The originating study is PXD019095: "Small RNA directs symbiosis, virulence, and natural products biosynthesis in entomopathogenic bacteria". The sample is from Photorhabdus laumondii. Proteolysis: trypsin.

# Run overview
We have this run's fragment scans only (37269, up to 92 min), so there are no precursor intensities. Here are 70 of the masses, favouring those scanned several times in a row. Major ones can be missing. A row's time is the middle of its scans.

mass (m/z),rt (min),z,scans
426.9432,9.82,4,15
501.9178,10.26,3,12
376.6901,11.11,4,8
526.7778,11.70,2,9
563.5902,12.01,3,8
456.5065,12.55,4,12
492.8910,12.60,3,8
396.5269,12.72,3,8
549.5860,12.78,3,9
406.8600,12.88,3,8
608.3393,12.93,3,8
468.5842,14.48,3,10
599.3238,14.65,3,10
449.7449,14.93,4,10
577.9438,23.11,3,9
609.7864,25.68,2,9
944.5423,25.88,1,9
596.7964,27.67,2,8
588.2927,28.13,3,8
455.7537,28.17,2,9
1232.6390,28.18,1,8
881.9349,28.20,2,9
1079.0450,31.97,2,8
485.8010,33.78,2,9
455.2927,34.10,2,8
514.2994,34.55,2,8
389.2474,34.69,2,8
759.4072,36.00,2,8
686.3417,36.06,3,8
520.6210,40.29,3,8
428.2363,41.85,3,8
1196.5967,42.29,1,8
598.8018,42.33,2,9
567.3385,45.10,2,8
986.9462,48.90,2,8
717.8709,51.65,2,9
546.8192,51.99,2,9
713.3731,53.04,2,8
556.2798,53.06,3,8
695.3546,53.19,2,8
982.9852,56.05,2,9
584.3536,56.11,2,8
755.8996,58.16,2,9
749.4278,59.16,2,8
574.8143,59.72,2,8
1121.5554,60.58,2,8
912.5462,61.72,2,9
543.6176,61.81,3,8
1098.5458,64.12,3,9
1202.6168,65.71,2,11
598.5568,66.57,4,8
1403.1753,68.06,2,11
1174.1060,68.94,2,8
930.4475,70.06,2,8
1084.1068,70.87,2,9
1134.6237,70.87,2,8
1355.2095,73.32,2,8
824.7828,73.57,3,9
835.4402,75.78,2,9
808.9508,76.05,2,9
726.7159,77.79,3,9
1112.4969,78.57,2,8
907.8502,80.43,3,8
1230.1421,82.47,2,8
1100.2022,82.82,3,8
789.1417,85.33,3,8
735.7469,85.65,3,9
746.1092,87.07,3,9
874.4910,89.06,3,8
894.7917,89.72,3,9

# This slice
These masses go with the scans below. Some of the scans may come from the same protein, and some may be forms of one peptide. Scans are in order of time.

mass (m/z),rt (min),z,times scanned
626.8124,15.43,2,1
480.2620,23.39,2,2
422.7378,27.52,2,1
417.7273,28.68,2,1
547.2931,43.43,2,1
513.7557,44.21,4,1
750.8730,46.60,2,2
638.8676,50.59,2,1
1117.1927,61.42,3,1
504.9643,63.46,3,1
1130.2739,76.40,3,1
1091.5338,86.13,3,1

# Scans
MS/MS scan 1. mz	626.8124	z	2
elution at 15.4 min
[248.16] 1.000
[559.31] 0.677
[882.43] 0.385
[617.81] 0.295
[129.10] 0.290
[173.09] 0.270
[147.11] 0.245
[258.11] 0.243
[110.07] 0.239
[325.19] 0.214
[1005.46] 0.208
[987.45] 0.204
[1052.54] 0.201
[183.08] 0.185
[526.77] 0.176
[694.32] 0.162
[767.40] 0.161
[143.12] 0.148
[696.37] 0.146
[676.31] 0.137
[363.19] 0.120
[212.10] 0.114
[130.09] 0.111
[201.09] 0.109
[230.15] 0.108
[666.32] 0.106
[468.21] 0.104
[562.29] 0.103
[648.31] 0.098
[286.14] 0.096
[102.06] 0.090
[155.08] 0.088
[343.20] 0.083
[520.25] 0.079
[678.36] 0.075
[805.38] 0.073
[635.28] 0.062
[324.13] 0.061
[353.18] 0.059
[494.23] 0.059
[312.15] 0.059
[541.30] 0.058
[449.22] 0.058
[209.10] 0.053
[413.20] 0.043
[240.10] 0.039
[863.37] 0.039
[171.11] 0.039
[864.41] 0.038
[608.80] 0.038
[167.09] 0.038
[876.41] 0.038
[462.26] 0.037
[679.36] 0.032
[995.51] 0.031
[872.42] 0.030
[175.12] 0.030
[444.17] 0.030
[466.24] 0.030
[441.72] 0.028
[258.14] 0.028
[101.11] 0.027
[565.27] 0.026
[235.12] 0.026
Sequence: EAGIDAHPVDTK
How sure: firm, 99%
Peaks accounted for: K immonium (101.11), a1+ (102.06), H immonium (110.07), y1-H2O+ (129.10), y1-NH3+ (130.09), int GI-CO (143.12), y1+ (147.11), int GI (171.11), a2+ (173.09), b2-H2O+ (183.08), b2+ (201.09), int AH (209.10), y2-H2O+ (230.15), int HP (235.12), b3-H2O+ (240.10), y2+ (248.16), b3+ (258.11), int GID (286.14), int PVD (312.15), int DAH (324.13), b4-H2O+ (353.18), y3+ (363.19), int PVDT (413.20), y8++ (441.72), int HPVD (449.22), y4+ (462.26), b5-H2O+ (468.21), b10-H2O++ (494.23), y10++ (526.77), y5-H2O+ (541.30), y5+ (559.31), y11++ (562.29), precursor-H2O++ (617.81), a7+ (666.32), b7-H2O+ (676.31), y6-H2O+ (678.36), y6-H2O+ iso1 (679.36), b7+ (694.32), y6+ (696.37), y7+ (767.40), b9-H2O+ (872.42), y8+ (882.43), b10-H2O+ (987.45), b10+ (1005.46), y10+ (1052.54)

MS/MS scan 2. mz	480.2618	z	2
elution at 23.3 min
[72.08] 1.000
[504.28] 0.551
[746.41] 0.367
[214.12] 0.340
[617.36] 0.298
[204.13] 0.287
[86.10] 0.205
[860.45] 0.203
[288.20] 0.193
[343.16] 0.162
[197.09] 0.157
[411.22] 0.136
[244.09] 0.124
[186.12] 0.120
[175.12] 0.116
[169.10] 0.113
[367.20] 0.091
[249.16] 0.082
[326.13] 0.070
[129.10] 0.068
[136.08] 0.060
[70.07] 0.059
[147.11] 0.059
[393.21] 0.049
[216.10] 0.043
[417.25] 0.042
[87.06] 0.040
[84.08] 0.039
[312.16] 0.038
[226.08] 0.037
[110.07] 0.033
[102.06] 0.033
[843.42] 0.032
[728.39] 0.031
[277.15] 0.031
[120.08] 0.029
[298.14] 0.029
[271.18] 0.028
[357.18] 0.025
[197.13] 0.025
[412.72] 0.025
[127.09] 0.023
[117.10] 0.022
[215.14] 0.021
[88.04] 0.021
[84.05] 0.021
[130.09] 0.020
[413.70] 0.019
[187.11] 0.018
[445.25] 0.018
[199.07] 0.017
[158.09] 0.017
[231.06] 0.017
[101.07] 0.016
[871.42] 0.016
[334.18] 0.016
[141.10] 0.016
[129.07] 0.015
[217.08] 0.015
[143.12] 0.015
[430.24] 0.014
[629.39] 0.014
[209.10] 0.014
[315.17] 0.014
Sequence: VNEISELR
How sure: firm, 99%
Peaks accounted for: V immonium (72.08), E-H2O immonium (84.05), L/I immonium (86.10), N immonium (87.06), E immonium (102.06), y1-NH3+ (158.09), y1+ (175.12), a2+ (186.12), b2-NH3+ (197.09), int SE-H2O (199.07), b2+ (214.12), int NE-CO (216.10), int SE (217.08), int NE-H2O (226.08), int NE (244.09), y2-NH3+ (271.18), y2+ (288.20), a3+ (315.17), b3-NH3+ (326.13), b3+ (343.16), int NEI (357.18), y3+ (417.25), y4+ (504.28), y5+ (617.36), y6-H2O+ (728.39), y6+ (746.41), y7-NH3+ (843.42), y7+ (860.45)

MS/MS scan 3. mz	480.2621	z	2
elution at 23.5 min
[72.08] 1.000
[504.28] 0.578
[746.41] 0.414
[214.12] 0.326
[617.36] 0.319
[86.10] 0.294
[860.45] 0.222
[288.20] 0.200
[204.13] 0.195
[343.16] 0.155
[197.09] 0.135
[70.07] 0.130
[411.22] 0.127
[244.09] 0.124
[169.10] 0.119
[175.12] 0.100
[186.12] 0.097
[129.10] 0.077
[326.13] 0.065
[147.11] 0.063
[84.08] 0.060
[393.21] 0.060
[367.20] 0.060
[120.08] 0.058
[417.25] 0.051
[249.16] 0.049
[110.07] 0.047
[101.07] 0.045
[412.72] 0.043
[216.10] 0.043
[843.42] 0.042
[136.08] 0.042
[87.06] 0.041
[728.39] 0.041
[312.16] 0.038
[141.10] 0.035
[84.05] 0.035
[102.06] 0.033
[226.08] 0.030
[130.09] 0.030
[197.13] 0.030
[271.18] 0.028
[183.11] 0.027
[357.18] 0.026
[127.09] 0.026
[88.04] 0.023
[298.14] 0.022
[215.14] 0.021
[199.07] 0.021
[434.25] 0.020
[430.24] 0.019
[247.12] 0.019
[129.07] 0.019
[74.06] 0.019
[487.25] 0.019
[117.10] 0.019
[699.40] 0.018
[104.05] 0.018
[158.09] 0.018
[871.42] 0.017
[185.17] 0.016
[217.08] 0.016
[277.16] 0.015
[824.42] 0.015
Same precursor as scan 2 and at about the same time. Shared peaks include scan 2's b3+, y1+, y2+, y3+, y4+, y5+, y6+ and y7+.
Sequence: VNEISELR
How sure: firm, 99%
Peaks accounted for: V immonium (72.08), E-H2O immonium (84.05), L/I immonium (86.10), N immonium (87.06), E immonium (102.06), y1-NH3+ (158.09), y1+ (175.12), a2+ (186.12), b2-NH3+ (197.09), int SE-H2O (199.07), b2+ (214.12), int NE-CO (216.10), int SE (217.08), int NE-H2O (226.08), int NE (244.09), y2-NH3+ (271.18), y2+ (288.20), b3-NH3+ (326.13), b3+ (343.16), int NEI (357.18), y3+ (417.25), y4-NH3+ (487.25), y4+ (504.28), y5+ (617.36), y6-H2O+ (728.39), y6+ (746.41), y7-NH3+ (843.42), y7+ (860.45)

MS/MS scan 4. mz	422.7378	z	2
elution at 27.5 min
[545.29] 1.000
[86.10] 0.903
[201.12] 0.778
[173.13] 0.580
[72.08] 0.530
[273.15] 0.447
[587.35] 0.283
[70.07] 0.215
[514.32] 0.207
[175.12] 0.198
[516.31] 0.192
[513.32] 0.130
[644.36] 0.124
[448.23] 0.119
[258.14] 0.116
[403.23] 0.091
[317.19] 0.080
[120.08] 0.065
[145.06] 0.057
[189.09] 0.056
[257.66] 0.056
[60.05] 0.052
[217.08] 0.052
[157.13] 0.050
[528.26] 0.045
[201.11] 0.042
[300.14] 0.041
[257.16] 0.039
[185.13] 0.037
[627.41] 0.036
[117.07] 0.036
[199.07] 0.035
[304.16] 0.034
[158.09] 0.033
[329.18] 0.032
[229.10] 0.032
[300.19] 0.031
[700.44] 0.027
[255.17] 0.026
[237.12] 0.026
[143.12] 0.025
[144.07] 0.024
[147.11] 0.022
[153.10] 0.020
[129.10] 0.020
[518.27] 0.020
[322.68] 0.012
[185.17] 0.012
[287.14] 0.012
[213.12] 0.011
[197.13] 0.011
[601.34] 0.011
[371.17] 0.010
Sequence: SLVPMAAR
How sure: firm, 98%
Peaks accounted for: a1+ (60.05), P immonium (70.07), V immonium (72.08), L/I immonium (86.10), y1-NH3+ (158.09), a2+ (173.13), y1+ (175.12), int VP (197.13), int PM-CO (201.11), b2+ (201.12), int PM (229.10), y5++ (273.15), int PMA (300.14), b3+ (300.19), y3+ (317.19), y6++ (322.68), int PMAA (371.17), y4+ (448.23), y5-NH3+ (528.26), y5+ (545.29), y6+ (644.36)

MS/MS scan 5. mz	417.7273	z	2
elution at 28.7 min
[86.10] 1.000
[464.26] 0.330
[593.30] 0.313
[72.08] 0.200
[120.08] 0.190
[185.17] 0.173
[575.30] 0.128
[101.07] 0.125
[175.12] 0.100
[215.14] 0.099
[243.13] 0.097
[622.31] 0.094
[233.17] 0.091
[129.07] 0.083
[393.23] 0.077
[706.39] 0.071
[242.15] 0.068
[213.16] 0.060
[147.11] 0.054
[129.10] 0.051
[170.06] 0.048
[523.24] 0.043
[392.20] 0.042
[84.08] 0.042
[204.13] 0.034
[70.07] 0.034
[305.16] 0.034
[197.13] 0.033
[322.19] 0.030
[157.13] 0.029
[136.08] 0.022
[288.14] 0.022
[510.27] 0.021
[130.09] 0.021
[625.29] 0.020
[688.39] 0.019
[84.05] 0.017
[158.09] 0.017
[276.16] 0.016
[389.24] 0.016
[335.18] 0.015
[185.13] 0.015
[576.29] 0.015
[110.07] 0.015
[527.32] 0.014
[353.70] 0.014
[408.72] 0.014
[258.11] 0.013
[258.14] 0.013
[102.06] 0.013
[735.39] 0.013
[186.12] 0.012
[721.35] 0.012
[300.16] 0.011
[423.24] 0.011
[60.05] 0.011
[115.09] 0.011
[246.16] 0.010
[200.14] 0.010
Sequence: GALEAAFR
How sure: firm, 99%
Peaks accounted for: E-H2O immonium (84.05), L/I immonium (86.10), a2+ (101.07), E immonium (102.06), F immonium (120.08), b2+ (129.07), int AL-CO (157.13), y1-NH3+ (158.09), y1+ (175.12), int AL (185.13), int LE-CO (215.14), b3+ (242.15), int LE (243.13), y2-NH3+ (305.16), y2+ (322.19), y6++ (353.70), y3+ (393.23), precursor-H2O++ (408.72), y4+ (464.26), y5+ (593.30), y6+ (706.39)
Probably mixed in: VIVMGMGK (2+), giving y1+ (147.11), y2+ (204.13), b2+ (213.16), y3+ (335.18), y4+ (392.20), y5+ (523.24), y6+ (622.31), y7+ (735.39)

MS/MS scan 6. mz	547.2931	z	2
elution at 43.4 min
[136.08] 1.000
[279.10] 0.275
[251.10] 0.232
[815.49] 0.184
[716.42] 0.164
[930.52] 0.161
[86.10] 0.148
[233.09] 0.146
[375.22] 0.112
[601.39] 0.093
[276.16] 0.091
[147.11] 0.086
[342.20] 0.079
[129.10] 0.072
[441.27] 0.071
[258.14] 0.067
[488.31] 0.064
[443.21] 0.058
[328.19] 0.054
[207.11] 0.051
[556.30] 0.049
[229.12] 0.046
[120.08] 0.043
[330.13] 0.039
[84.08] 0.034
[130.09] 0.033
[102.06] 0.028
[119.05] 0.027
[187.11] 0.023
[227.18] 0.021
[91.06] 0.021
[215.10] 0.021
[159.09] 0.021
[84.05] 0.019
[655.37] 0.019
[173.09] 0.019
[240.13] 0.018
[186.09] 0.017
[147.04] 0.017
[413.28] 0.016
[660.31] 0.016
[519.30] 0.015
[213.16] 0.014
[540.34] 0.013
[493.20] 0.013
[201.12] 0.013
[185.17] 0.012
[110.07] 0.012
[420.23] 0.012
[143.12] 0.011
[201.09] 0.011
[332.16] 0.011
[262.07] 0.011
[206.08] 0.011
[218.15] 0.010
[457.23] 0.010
Sequence: YDVDLLVEK
How sure: firm, 99%
Peaks accounted for: E-H2O immonium (84.05), K-NH3 immonium (84.08), L/I immonium (86.10), E immonium (102.06), y1-H2O+ (129.10), y1-NH3+ (130.09), Y immonium (136.08), y1+ (147.11), int LV-CO (185.17), int DV-CO (187.11), int DL-CO (201.12), int LV (213.16), int DV (215.10), int LL (227.18), int DL (229.12), a2+ (251.10), y2-H2O+ (258.14), y2+ (276.16), b2+ (279.10), int VDL (328.19), int DVD (330.13), int DLL (342.20), y3+ (375.22), int VDLL (441.27), int DVDL (443.21), y4+ (488.31), b4+ (493.20), y5+ (601.39), y6+ (716.42), y7+ (815.49), y8+ (930.52)

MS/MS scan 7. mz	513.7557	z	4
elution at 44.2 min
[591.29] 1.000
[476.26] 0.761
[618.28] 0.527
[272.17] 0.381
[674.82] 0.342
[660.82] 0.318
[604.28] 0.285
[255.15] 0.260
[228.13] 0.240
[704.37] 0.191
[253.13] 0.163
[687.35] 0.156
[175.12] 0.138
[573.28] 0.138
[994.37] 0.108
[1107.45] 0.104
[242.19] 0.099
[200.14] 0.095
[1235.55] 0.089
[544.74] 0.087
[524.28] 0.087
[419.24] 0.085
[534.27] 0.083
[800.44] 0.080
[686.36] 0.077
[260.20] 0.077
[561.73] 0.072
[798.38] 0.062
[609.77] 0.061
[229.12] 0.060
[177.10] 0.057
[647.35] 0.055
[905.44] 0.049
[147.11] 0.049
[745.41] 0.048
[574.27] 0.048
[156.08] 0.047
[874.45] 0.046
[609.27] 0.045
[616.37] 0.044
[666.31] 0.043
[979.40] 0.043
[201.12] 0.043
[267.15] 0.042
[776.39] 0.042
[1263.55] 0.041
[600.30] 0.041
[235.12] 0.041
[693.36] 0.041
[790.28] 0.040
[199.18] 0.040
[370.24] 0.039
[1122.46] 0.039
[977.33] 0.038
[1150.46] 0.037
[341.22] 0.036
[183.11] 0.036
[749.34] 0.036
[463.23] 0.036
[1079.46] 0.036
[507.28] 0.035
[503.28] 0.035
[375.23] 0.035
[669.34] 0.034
Sequence: no reliable match

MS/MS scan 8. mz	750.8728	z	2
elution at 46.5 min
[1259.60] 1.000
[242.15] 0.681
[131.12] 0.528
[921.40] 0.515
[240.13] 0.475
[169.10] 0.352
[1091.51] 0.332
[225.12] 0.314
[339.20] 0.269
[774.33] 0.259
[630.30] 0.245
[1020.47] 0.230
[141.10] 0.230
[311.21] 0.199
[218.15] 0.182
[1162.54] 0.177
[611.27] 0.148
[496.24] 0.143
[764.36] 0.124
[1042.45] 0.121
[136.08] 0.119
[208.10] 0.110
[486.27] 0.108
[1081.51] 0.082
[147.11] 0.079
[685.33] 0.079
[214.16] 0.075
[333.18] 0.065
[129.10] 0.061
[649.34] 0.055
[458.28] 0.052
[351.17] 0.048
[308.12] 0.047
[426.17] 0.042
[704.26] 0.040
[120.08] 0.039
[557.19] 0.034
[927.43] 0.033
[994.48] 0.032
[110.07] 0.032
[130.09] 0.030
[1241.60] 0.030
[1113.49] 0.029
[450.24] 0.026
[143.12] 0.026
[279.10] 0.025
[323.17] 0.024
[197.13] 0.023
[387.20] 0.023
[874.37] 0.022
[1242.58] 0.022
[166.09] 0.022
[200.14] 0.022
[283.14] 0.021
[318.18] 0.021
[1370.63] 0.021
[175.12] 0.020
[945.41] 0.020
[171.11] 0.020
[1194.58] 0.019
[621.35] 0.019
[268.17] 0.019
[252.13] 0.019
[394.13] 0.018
Sequence: IQPAAVFYDYDAK
How sure: firm, 99%
Peaks accounted for: F immonium (120.08), y1-H2O+ (129.10), y1-NH3+ (130.09), Y immonium (136.08), int PA-CO (141.10), int AV-CO (143.12), y1+ (147.11), int PA (169.10), int AV (171.11), y2-H2O+ (200.14), a2+ (214.16), y2+ (218.15), b2-NH3+ (225.12), int PAA (240.13), b2+ (242.15), int YD (279.10), a3+ (311.21), int AVF (318.18), y3+ (333.18), b3+ (339.20), int DYD (394.13), int FYD (426.17), int PAAVF (486.27), y4+ (496.24), int YDYD (557.19), y5+ (611.27), y11++ (630.30), int PAAVFY (649.34), y12-H2O++ (685.33), y6+ (774.33), y7+ (921.40), y8+ (1020.47), y9+ (1091.51), y10+ (1162.54), y11-H2O+ (1241.60), y11-H2O+ iso1 (1242.58), y11+ (1259.60), y12-NH3+ (1370.63)

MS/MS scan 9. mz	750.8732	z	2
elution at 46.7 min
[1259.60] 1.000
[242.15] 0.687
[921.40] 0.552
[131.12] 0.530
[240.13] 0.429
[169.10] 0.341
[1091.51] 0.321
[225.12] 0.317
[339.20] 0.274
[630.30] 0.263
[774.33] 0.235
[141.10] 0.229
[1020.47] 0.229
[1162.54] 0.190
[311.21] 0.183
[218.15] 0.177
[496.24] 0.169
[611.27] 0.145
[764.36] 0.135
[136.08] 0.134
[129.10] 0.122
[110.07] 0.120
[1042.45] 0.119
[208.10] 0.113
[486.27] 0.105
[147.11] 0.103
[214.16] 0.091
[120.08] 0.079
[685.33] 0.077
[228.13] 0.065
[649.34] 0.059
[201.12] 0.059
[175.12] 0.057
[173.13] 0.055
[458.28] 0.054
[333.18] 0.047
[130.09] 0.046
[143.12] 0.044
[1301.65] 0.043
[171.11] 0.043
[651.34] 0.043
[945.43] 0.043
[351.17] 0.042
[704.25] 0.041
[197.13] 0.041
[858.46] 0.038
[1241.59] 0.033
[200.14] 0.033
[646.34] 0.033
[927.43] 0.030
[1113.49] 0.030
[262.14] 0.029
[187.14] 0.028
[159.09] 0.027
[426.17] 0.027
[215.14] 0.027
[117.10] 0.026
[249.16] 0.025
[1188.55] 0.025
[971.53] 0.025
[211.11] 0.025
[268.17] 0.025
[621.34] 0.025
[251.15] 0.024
The same precursor as scan 8 and at about the same time. The peaks in common include scan 8's y5+, y6+, y7+, y8+, y9+, y10+, y11+ and y11++.
Sequence: IQPAAVFYDYDAK
How sure: firm, 99%
Peaks accounted for: F immonium (120.08), y1-H2O+ (129.10), y1-NH3+ (130.09), Y immonium (136.08), int PA-CO (141.10), int AV-CO (143.12), y1+ (147.11), int PA (169.10), int AV (171.11), y2-H2O+ (200.14), y2-NH3+ (201.12), a2+ (214.16), y2+ (218.15), b2-NH3+ (225.12), int PAA (240.13), b2+ (242.15), a3+ (311.21), y3+ (333.18), b3+ (339.20), int FYD (426.17), int PAAVF (486.27), y4+ (496.24), y5+ (611.27), y11++ (630.30), int PAAVFY (649.34), y12-H2O++ (685.33), y6+ (774.33), y7+ (921.40), y8+ (1020.47), y9+ (1091.51), y10+ (1162.54), y11-H2O+ (1241.59), y11+ (1259.60)

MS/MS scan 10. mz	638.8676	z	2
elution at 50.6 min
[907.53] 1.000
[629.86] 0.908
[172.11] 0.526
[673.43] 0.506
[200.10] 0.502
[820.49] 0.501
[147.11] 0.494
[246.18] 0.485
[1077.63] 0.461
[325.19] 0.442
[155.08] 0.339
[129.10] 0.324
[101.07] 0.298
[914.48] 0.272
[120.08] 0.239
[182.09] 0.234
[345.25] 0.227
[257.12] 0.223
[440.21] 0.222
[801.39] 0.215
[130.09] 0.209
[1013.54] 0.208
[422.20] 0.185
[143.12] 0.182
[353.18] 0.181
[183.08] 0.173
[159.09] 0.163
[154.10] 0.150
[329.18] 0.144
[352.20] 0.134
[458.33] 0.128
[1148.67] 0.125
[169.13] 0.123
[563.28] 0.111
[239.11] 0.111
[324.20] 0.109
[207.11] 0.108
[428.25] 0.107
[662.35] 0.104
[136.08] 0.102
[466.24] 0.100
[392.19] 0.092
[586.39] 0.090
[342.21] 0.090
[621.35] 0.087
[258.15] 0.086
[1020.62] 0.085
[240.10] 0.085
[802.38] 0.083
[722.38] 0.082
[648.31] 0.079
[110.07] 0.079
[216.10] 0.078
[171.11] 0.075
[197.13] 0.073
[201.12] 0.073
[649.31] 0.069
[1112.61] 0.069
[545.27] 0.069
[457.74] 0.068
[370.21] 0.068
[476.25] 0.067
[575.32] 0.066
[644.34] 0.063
Sequence: QAGLSFSQLVVK
How sure: firm, 99%
Peaks accounted for: a1+ (101.07), F immonium (120.08), y1-H2O+ (129.10), y1-NH3+ (130.09), int GL-CO (143.12), y1+ (147.11), int GL (171.11), a2+ (172.11), b2-H2O+ (182.09), b2-NH3+ (183.08), b2+ (200.10), int LS (201.12), int SQ (216.10), b3-H2O+ (239.11), b3-NH3+ (240.10), y2+ (246.18), b3+ (257.12), int GLS (258.15), int SQL (329.18), a4+ (342.21), y3+ (345.25), b4-H2O+ (352.20), b4-NH3+ (353.18), b4+ (370.21), int SQLV (428.25), b5-NH3+ (440.21), y4+ (458.33), int FSQL (476.25), y5+ (586.39), precursor-H2O++ (629.86), y6+ (673.43), b8-H2O+ (801.39), b8-NH3+ (802.38), y7+ (820.49), y8+ (907.53), b9-H2O+ (914.48), b10-H2O+ (1013.54), y10+ (1077.63), b11-H2O+ (1112.61), y11+ (1148.67)

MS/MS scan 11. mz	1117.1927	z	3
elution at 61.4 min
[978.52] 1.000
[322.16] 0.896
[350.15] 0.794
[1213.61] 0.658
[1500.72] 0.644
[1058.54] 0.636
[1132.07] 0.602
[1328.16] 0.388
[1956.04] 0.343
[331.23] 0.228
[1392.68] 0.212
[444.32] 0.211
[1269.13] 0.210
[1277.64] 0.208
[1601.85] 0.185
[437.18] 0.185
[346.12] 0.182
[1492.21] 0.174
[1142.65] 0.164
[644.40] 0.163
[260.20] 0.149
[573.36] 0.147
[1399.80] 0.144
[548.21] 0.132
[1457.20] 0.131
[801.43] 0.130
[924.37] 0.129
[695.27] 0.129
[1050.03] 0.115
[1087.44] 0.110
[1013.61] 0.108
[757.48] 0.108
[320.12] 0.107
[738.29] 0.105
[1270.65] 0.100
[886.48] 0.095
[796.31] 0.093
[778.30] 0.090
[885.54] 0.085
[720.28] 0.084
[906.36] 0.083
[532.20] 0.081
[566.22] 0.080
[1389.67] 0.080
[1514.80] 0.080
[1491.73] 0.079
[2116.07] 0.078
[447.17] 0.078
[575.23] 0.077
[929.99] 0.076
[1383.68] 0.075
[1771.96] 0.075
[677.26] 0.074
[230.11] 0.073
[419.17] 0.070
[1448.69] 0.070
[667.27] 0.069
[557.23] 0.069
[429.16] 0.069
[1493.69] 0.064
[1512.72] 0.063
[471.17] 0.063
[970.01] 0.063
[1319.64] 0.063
Sequence: YWSEETQYFC[+57.0215]PSGLSDEKEQQLAELALK
How sure: firm, 99%
Peaks accounted for: int TQ (230.11), y2+ (260.20), a2+ (322.16), y3+ (331.23), int SEE (346.12), b2+ (350.15), b3-H2O+ (419.17), b3+ (437.18), y4+ (444.32), int SEET (447.17), int YFC[+57.0215] (471.17), int WSEE (532.20), b4-H2O+ (548.21), b4+ (566.22), y5+ (573.36), y6+ (644.40), a5+ (667.27), b5-H2O+ (677.26), b5+ (695.27), y7+ (757.48), b6-H2O+ (778.30), b6+ (796.31), y14++ (801.43), y8+ (885.54), y16++ (886.48), b7-H2O+ (906.36), b7+ (924.37), y17++ (929.99), y18-NH3++ (970.01), y18++ (978.52), y9+ (1013.61), y19-NH3++ (1050.03), y19++ (1058.54), b8+ (1087.44), y20++ (1132.07), y10+ (1142.65), y21++ (1213.61), y22-NH3++ (1269.13), y22++ (1277.64), y23-NH3++ (1319.64), y23++ (1328.16), y24-H2O++ (1383.68), y24++ (1392.68), y12+ (1399.80), y25-NH3++ (1448.69), y25++ (1457.20), y26-H2O++ (1491.73), y26-NH3++ (1492.21), y26++ (1500.72), y13+ (1514.80), y14+ (1601.85), y16+ (1771.96), y18+ (1956.04), y19+ (2116.07)

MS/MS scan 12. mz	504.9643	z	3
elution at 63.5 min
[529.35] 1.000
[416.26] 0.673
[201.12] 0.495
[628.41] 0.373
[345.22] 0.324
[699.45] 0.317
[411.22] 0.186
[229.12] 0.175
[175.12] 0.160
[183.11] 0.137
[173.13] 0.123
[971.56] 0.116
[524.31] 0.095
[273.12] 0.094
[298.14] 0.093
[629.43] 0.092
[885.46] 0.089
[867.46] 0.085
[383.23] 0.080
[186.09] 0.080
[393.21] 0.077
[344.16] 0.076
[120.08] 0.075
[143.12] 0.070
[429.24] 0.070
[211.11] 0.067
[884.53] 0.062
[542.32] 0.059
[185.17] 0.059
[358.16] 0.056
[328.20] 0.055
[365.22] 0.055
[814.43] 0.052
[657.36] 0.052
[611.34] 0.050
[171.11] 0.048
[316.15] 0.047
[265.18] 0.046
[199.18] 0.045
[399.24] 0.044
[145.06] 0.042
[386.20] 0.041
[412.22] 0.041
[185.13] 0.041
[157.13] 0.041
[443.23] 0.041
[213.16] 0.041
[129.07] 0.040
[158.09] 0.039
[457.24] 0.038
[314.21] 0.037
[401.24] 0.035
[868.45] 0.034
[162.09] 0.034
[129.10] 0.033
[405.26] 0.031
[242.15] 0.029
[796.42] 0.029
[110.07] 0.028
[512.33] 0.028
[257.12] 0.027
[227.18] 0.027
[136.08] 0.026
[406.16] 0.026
Sequence: EVSLLSGQAVLAGLR
How sure: firm, 99%
Peaks accounted for: int AG (129.07), int AV-CO (143.12), int SG (145.06), int LA-CO (157.13), y1-NH3+ (158.09), int AV (171.11), y1+ (175.12), int LA (185.13), int VL-CO (185.17), int GQ (186.09), int LL-CO (199.18), a2+ (201.12), b2-H2O+ (211.11), int VL (213.16), int LL (227.18), b2+ (229.12), int LAG (242.15), int GQA (257.12), y5++ (265.18), int SGQ (273.12), b3-H2O+ (298.14), int SLL (314.21), b3+ (316.15), y3-NH3+ (328.20), int SGQA (344.16), y3+ (345.22), int LSGQ (386.20), y4-NH3+ (399.24), a4+ (401.24), b4-H2O+ (411.22), b4-H2O+ iso1 (412.22), y4+ (416.26), b4+ (429.24), b5-H2O+ (524.31), y5+ (529.35), b5+ (542.32), b6-H2O+ (611.34), y6+ (628.41), y6+ iso1 (629.43), y7+ (699.45), b8-H2O+ (796.42), b8+ (814.43), b9-H2O+ (867.46), b9-H2O+ iso1 (868.45), y9+ (884.53), b9+ (885.46), y10+ (971.56)

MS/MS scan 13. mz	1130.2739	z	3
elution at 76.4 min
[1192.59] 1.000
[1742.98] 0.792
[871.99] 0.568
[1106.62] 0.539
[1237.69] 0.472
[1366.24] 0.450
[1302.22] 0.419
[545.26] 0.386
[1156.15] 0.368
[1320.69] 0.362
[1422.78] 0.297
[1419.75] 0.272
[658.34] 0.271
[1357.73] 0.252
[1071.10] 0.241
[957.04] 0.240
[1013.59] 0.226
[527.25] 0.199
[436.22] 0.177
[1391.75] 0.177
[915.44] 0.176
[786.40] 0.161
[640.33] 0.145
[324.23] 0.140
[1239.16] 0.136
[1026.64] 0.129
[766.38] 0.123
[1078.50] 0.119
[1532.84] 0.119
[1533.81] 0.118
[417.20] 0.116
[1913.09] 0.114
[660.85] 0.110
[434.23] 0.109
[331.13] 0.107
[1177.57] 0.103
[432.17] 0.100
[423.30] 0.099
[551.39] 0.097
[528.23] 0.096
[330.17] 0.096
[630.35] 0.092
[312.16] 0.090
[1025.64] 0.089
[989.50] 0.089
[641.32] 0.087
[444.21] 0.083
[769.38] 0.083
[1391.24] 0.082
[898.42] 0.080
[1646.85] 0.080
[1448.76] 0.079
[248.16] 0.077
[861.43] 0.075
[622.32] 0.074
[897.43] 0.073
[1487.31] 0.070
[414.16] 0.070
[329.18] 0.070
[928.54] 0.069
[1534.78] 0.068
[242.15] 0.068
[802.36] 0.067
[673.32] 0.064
Sequence: LTDSQLQEYVADLGLPLIVKPSLEGSSVGMTK
How sure: firm, 99%
Peaks accounted for: int QL (242.15), y2+ (248.16), b3-H2O+ (312.16), int LPL (324.23), int SQL (329.18), b3+ (330.17), int DSQ (331.13), b4+ (417.20), int PLIV (423.30), int TDSQ (432.17), y4+ (436.22), int DSQL (444.21), b5-H2O+ (527.25), b5-NH3+ (528.23), b5+ (545.26), int PLIVK (551.39), y6+ (622.32), a6+ (630.35), b6-H2O+ (640.33), b6-NH3+ (641.32), b6+ (658.34), y13++ (660.85), y8+ (766.38), b7+ (786.40), y17++ (871.99), b8-H2O+ (897.43), b8-NH3+ (898.42), b8+ (915.44), y19++ (957.04), y20++ (1013.59), y21++ (1071.10), b9+ (1078.50), y22++ (1106.62), y23++ (1156.15), b10+ (1177.57), y12+ (1192.59), y24++ (1237.69), y25++ (1302.22), y13+ (1320.69), y26-NH3++ (1357.73), y26++ (1366.24), y14+ (1419.75), y27++ (1422.78), y15+ (1532.84), y17+ (1742.98), y19+ (1913.09)

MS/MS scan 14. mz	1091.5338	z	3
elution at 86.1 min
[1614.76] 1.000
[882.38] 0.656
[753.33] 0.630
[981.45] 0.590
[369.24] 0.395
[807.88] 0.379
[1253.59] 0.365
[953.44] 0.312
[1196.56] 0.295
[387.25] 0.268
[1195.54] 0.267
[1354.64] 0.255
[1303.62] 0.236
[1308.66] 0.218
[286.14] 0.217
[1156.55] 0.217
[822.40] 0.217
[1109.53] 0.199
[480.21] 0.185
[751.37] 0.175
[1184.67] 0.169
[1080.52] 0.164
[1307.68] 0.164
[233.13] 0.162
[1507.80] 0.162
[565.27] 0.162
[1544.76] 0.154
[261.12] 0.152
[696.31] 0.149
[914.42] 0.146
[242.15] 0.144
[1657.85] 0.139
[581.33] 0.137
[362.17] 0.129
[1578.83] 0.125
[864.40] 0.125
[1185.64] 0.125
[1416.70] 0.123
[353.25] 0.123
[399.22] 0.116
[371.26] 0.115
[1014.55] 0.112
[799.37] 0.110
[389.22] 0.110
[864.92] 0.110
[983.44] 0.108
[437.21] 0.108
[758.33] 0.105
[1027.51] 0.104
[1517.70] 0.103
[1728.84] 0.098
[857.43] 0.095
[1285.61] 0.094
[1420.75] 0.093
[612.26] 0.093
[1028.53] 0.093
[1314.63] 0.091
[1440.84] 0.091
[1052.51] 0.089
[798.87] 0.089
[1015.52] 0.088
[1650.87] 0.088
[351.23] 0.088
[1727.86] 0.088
Sequence: GGEDGTLQGVLEFLQLPYTGSGVMASALSMDK as its M+1 isotope
How sure: firm, 99%
Peaks accounted for: int PY-CO (233.13), int LQ (242.15), int PY (261.12), int PYT (362.17), int FLQ (389.22), int GVLE (399.22), y4+ (480.21), b7-H2O+ (612.26), y7+ (751.37), b8+ (758.33), y16-H2O++ (798.87), y16-NH3++ (799.37), y16++ (807.88), y8+ (822.40), b10+ (914.42), y9+ (953.44), b11+ (1027.51), y10+ (1052.51), y11+ (1109.53), b12+ (1156.55), y12+ (1196.56), y13+ (1253.59), b13-H2O+ (1285.61), b13+ (1303.62), y14+ (1354.64), b14+ (1416.70), y15+ (1517.70), b15+ (1544.76), y16+ (1614.76), b16+ (1657.85)

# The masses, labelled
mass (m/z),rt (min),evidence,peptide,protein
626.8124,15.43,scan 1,EAGIDAHPVDTK,ddl
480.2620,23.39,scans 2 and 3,VNEISELR,ddl
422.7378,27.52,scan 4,SLVPMAAR,ddl
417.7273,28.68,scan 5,GALEAAFR,ddl
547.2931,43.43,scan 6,YDVDLLVEK,ddl
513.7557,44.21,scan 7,unassigned,-
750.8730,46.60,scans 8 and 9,IQPAAVFYDYDAK,ddl
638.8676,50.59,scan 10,QAGLSFSQLVVK,ddl
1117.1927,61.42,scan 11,YWSEETQYFC[+57.0215]PSGLSDEKEQQLAELALK,ddl
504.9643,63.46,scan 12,EVSLLSGQAVLAGLR,ddl
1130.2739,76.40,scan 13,LTDSQLQEYVADLGLPLIVKPSLEGSSVGMTK,ddl
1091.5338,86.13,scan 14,GGEDGTLQGVLEFLQLPYTGSGVMASALSMDK as its M+1 isotope,ddl

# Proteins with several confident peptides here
- Scans 1, 2, 3, 4, 5, 6, 8, 9, 10, 11, 12, 13 and 14: 11 peptides of D-alanine--D-alanine ligase (ddl, Q7N149). These scans cover residues 17-43, 66-97, 125-181, 203-243 and 281-300 of its 306 residues.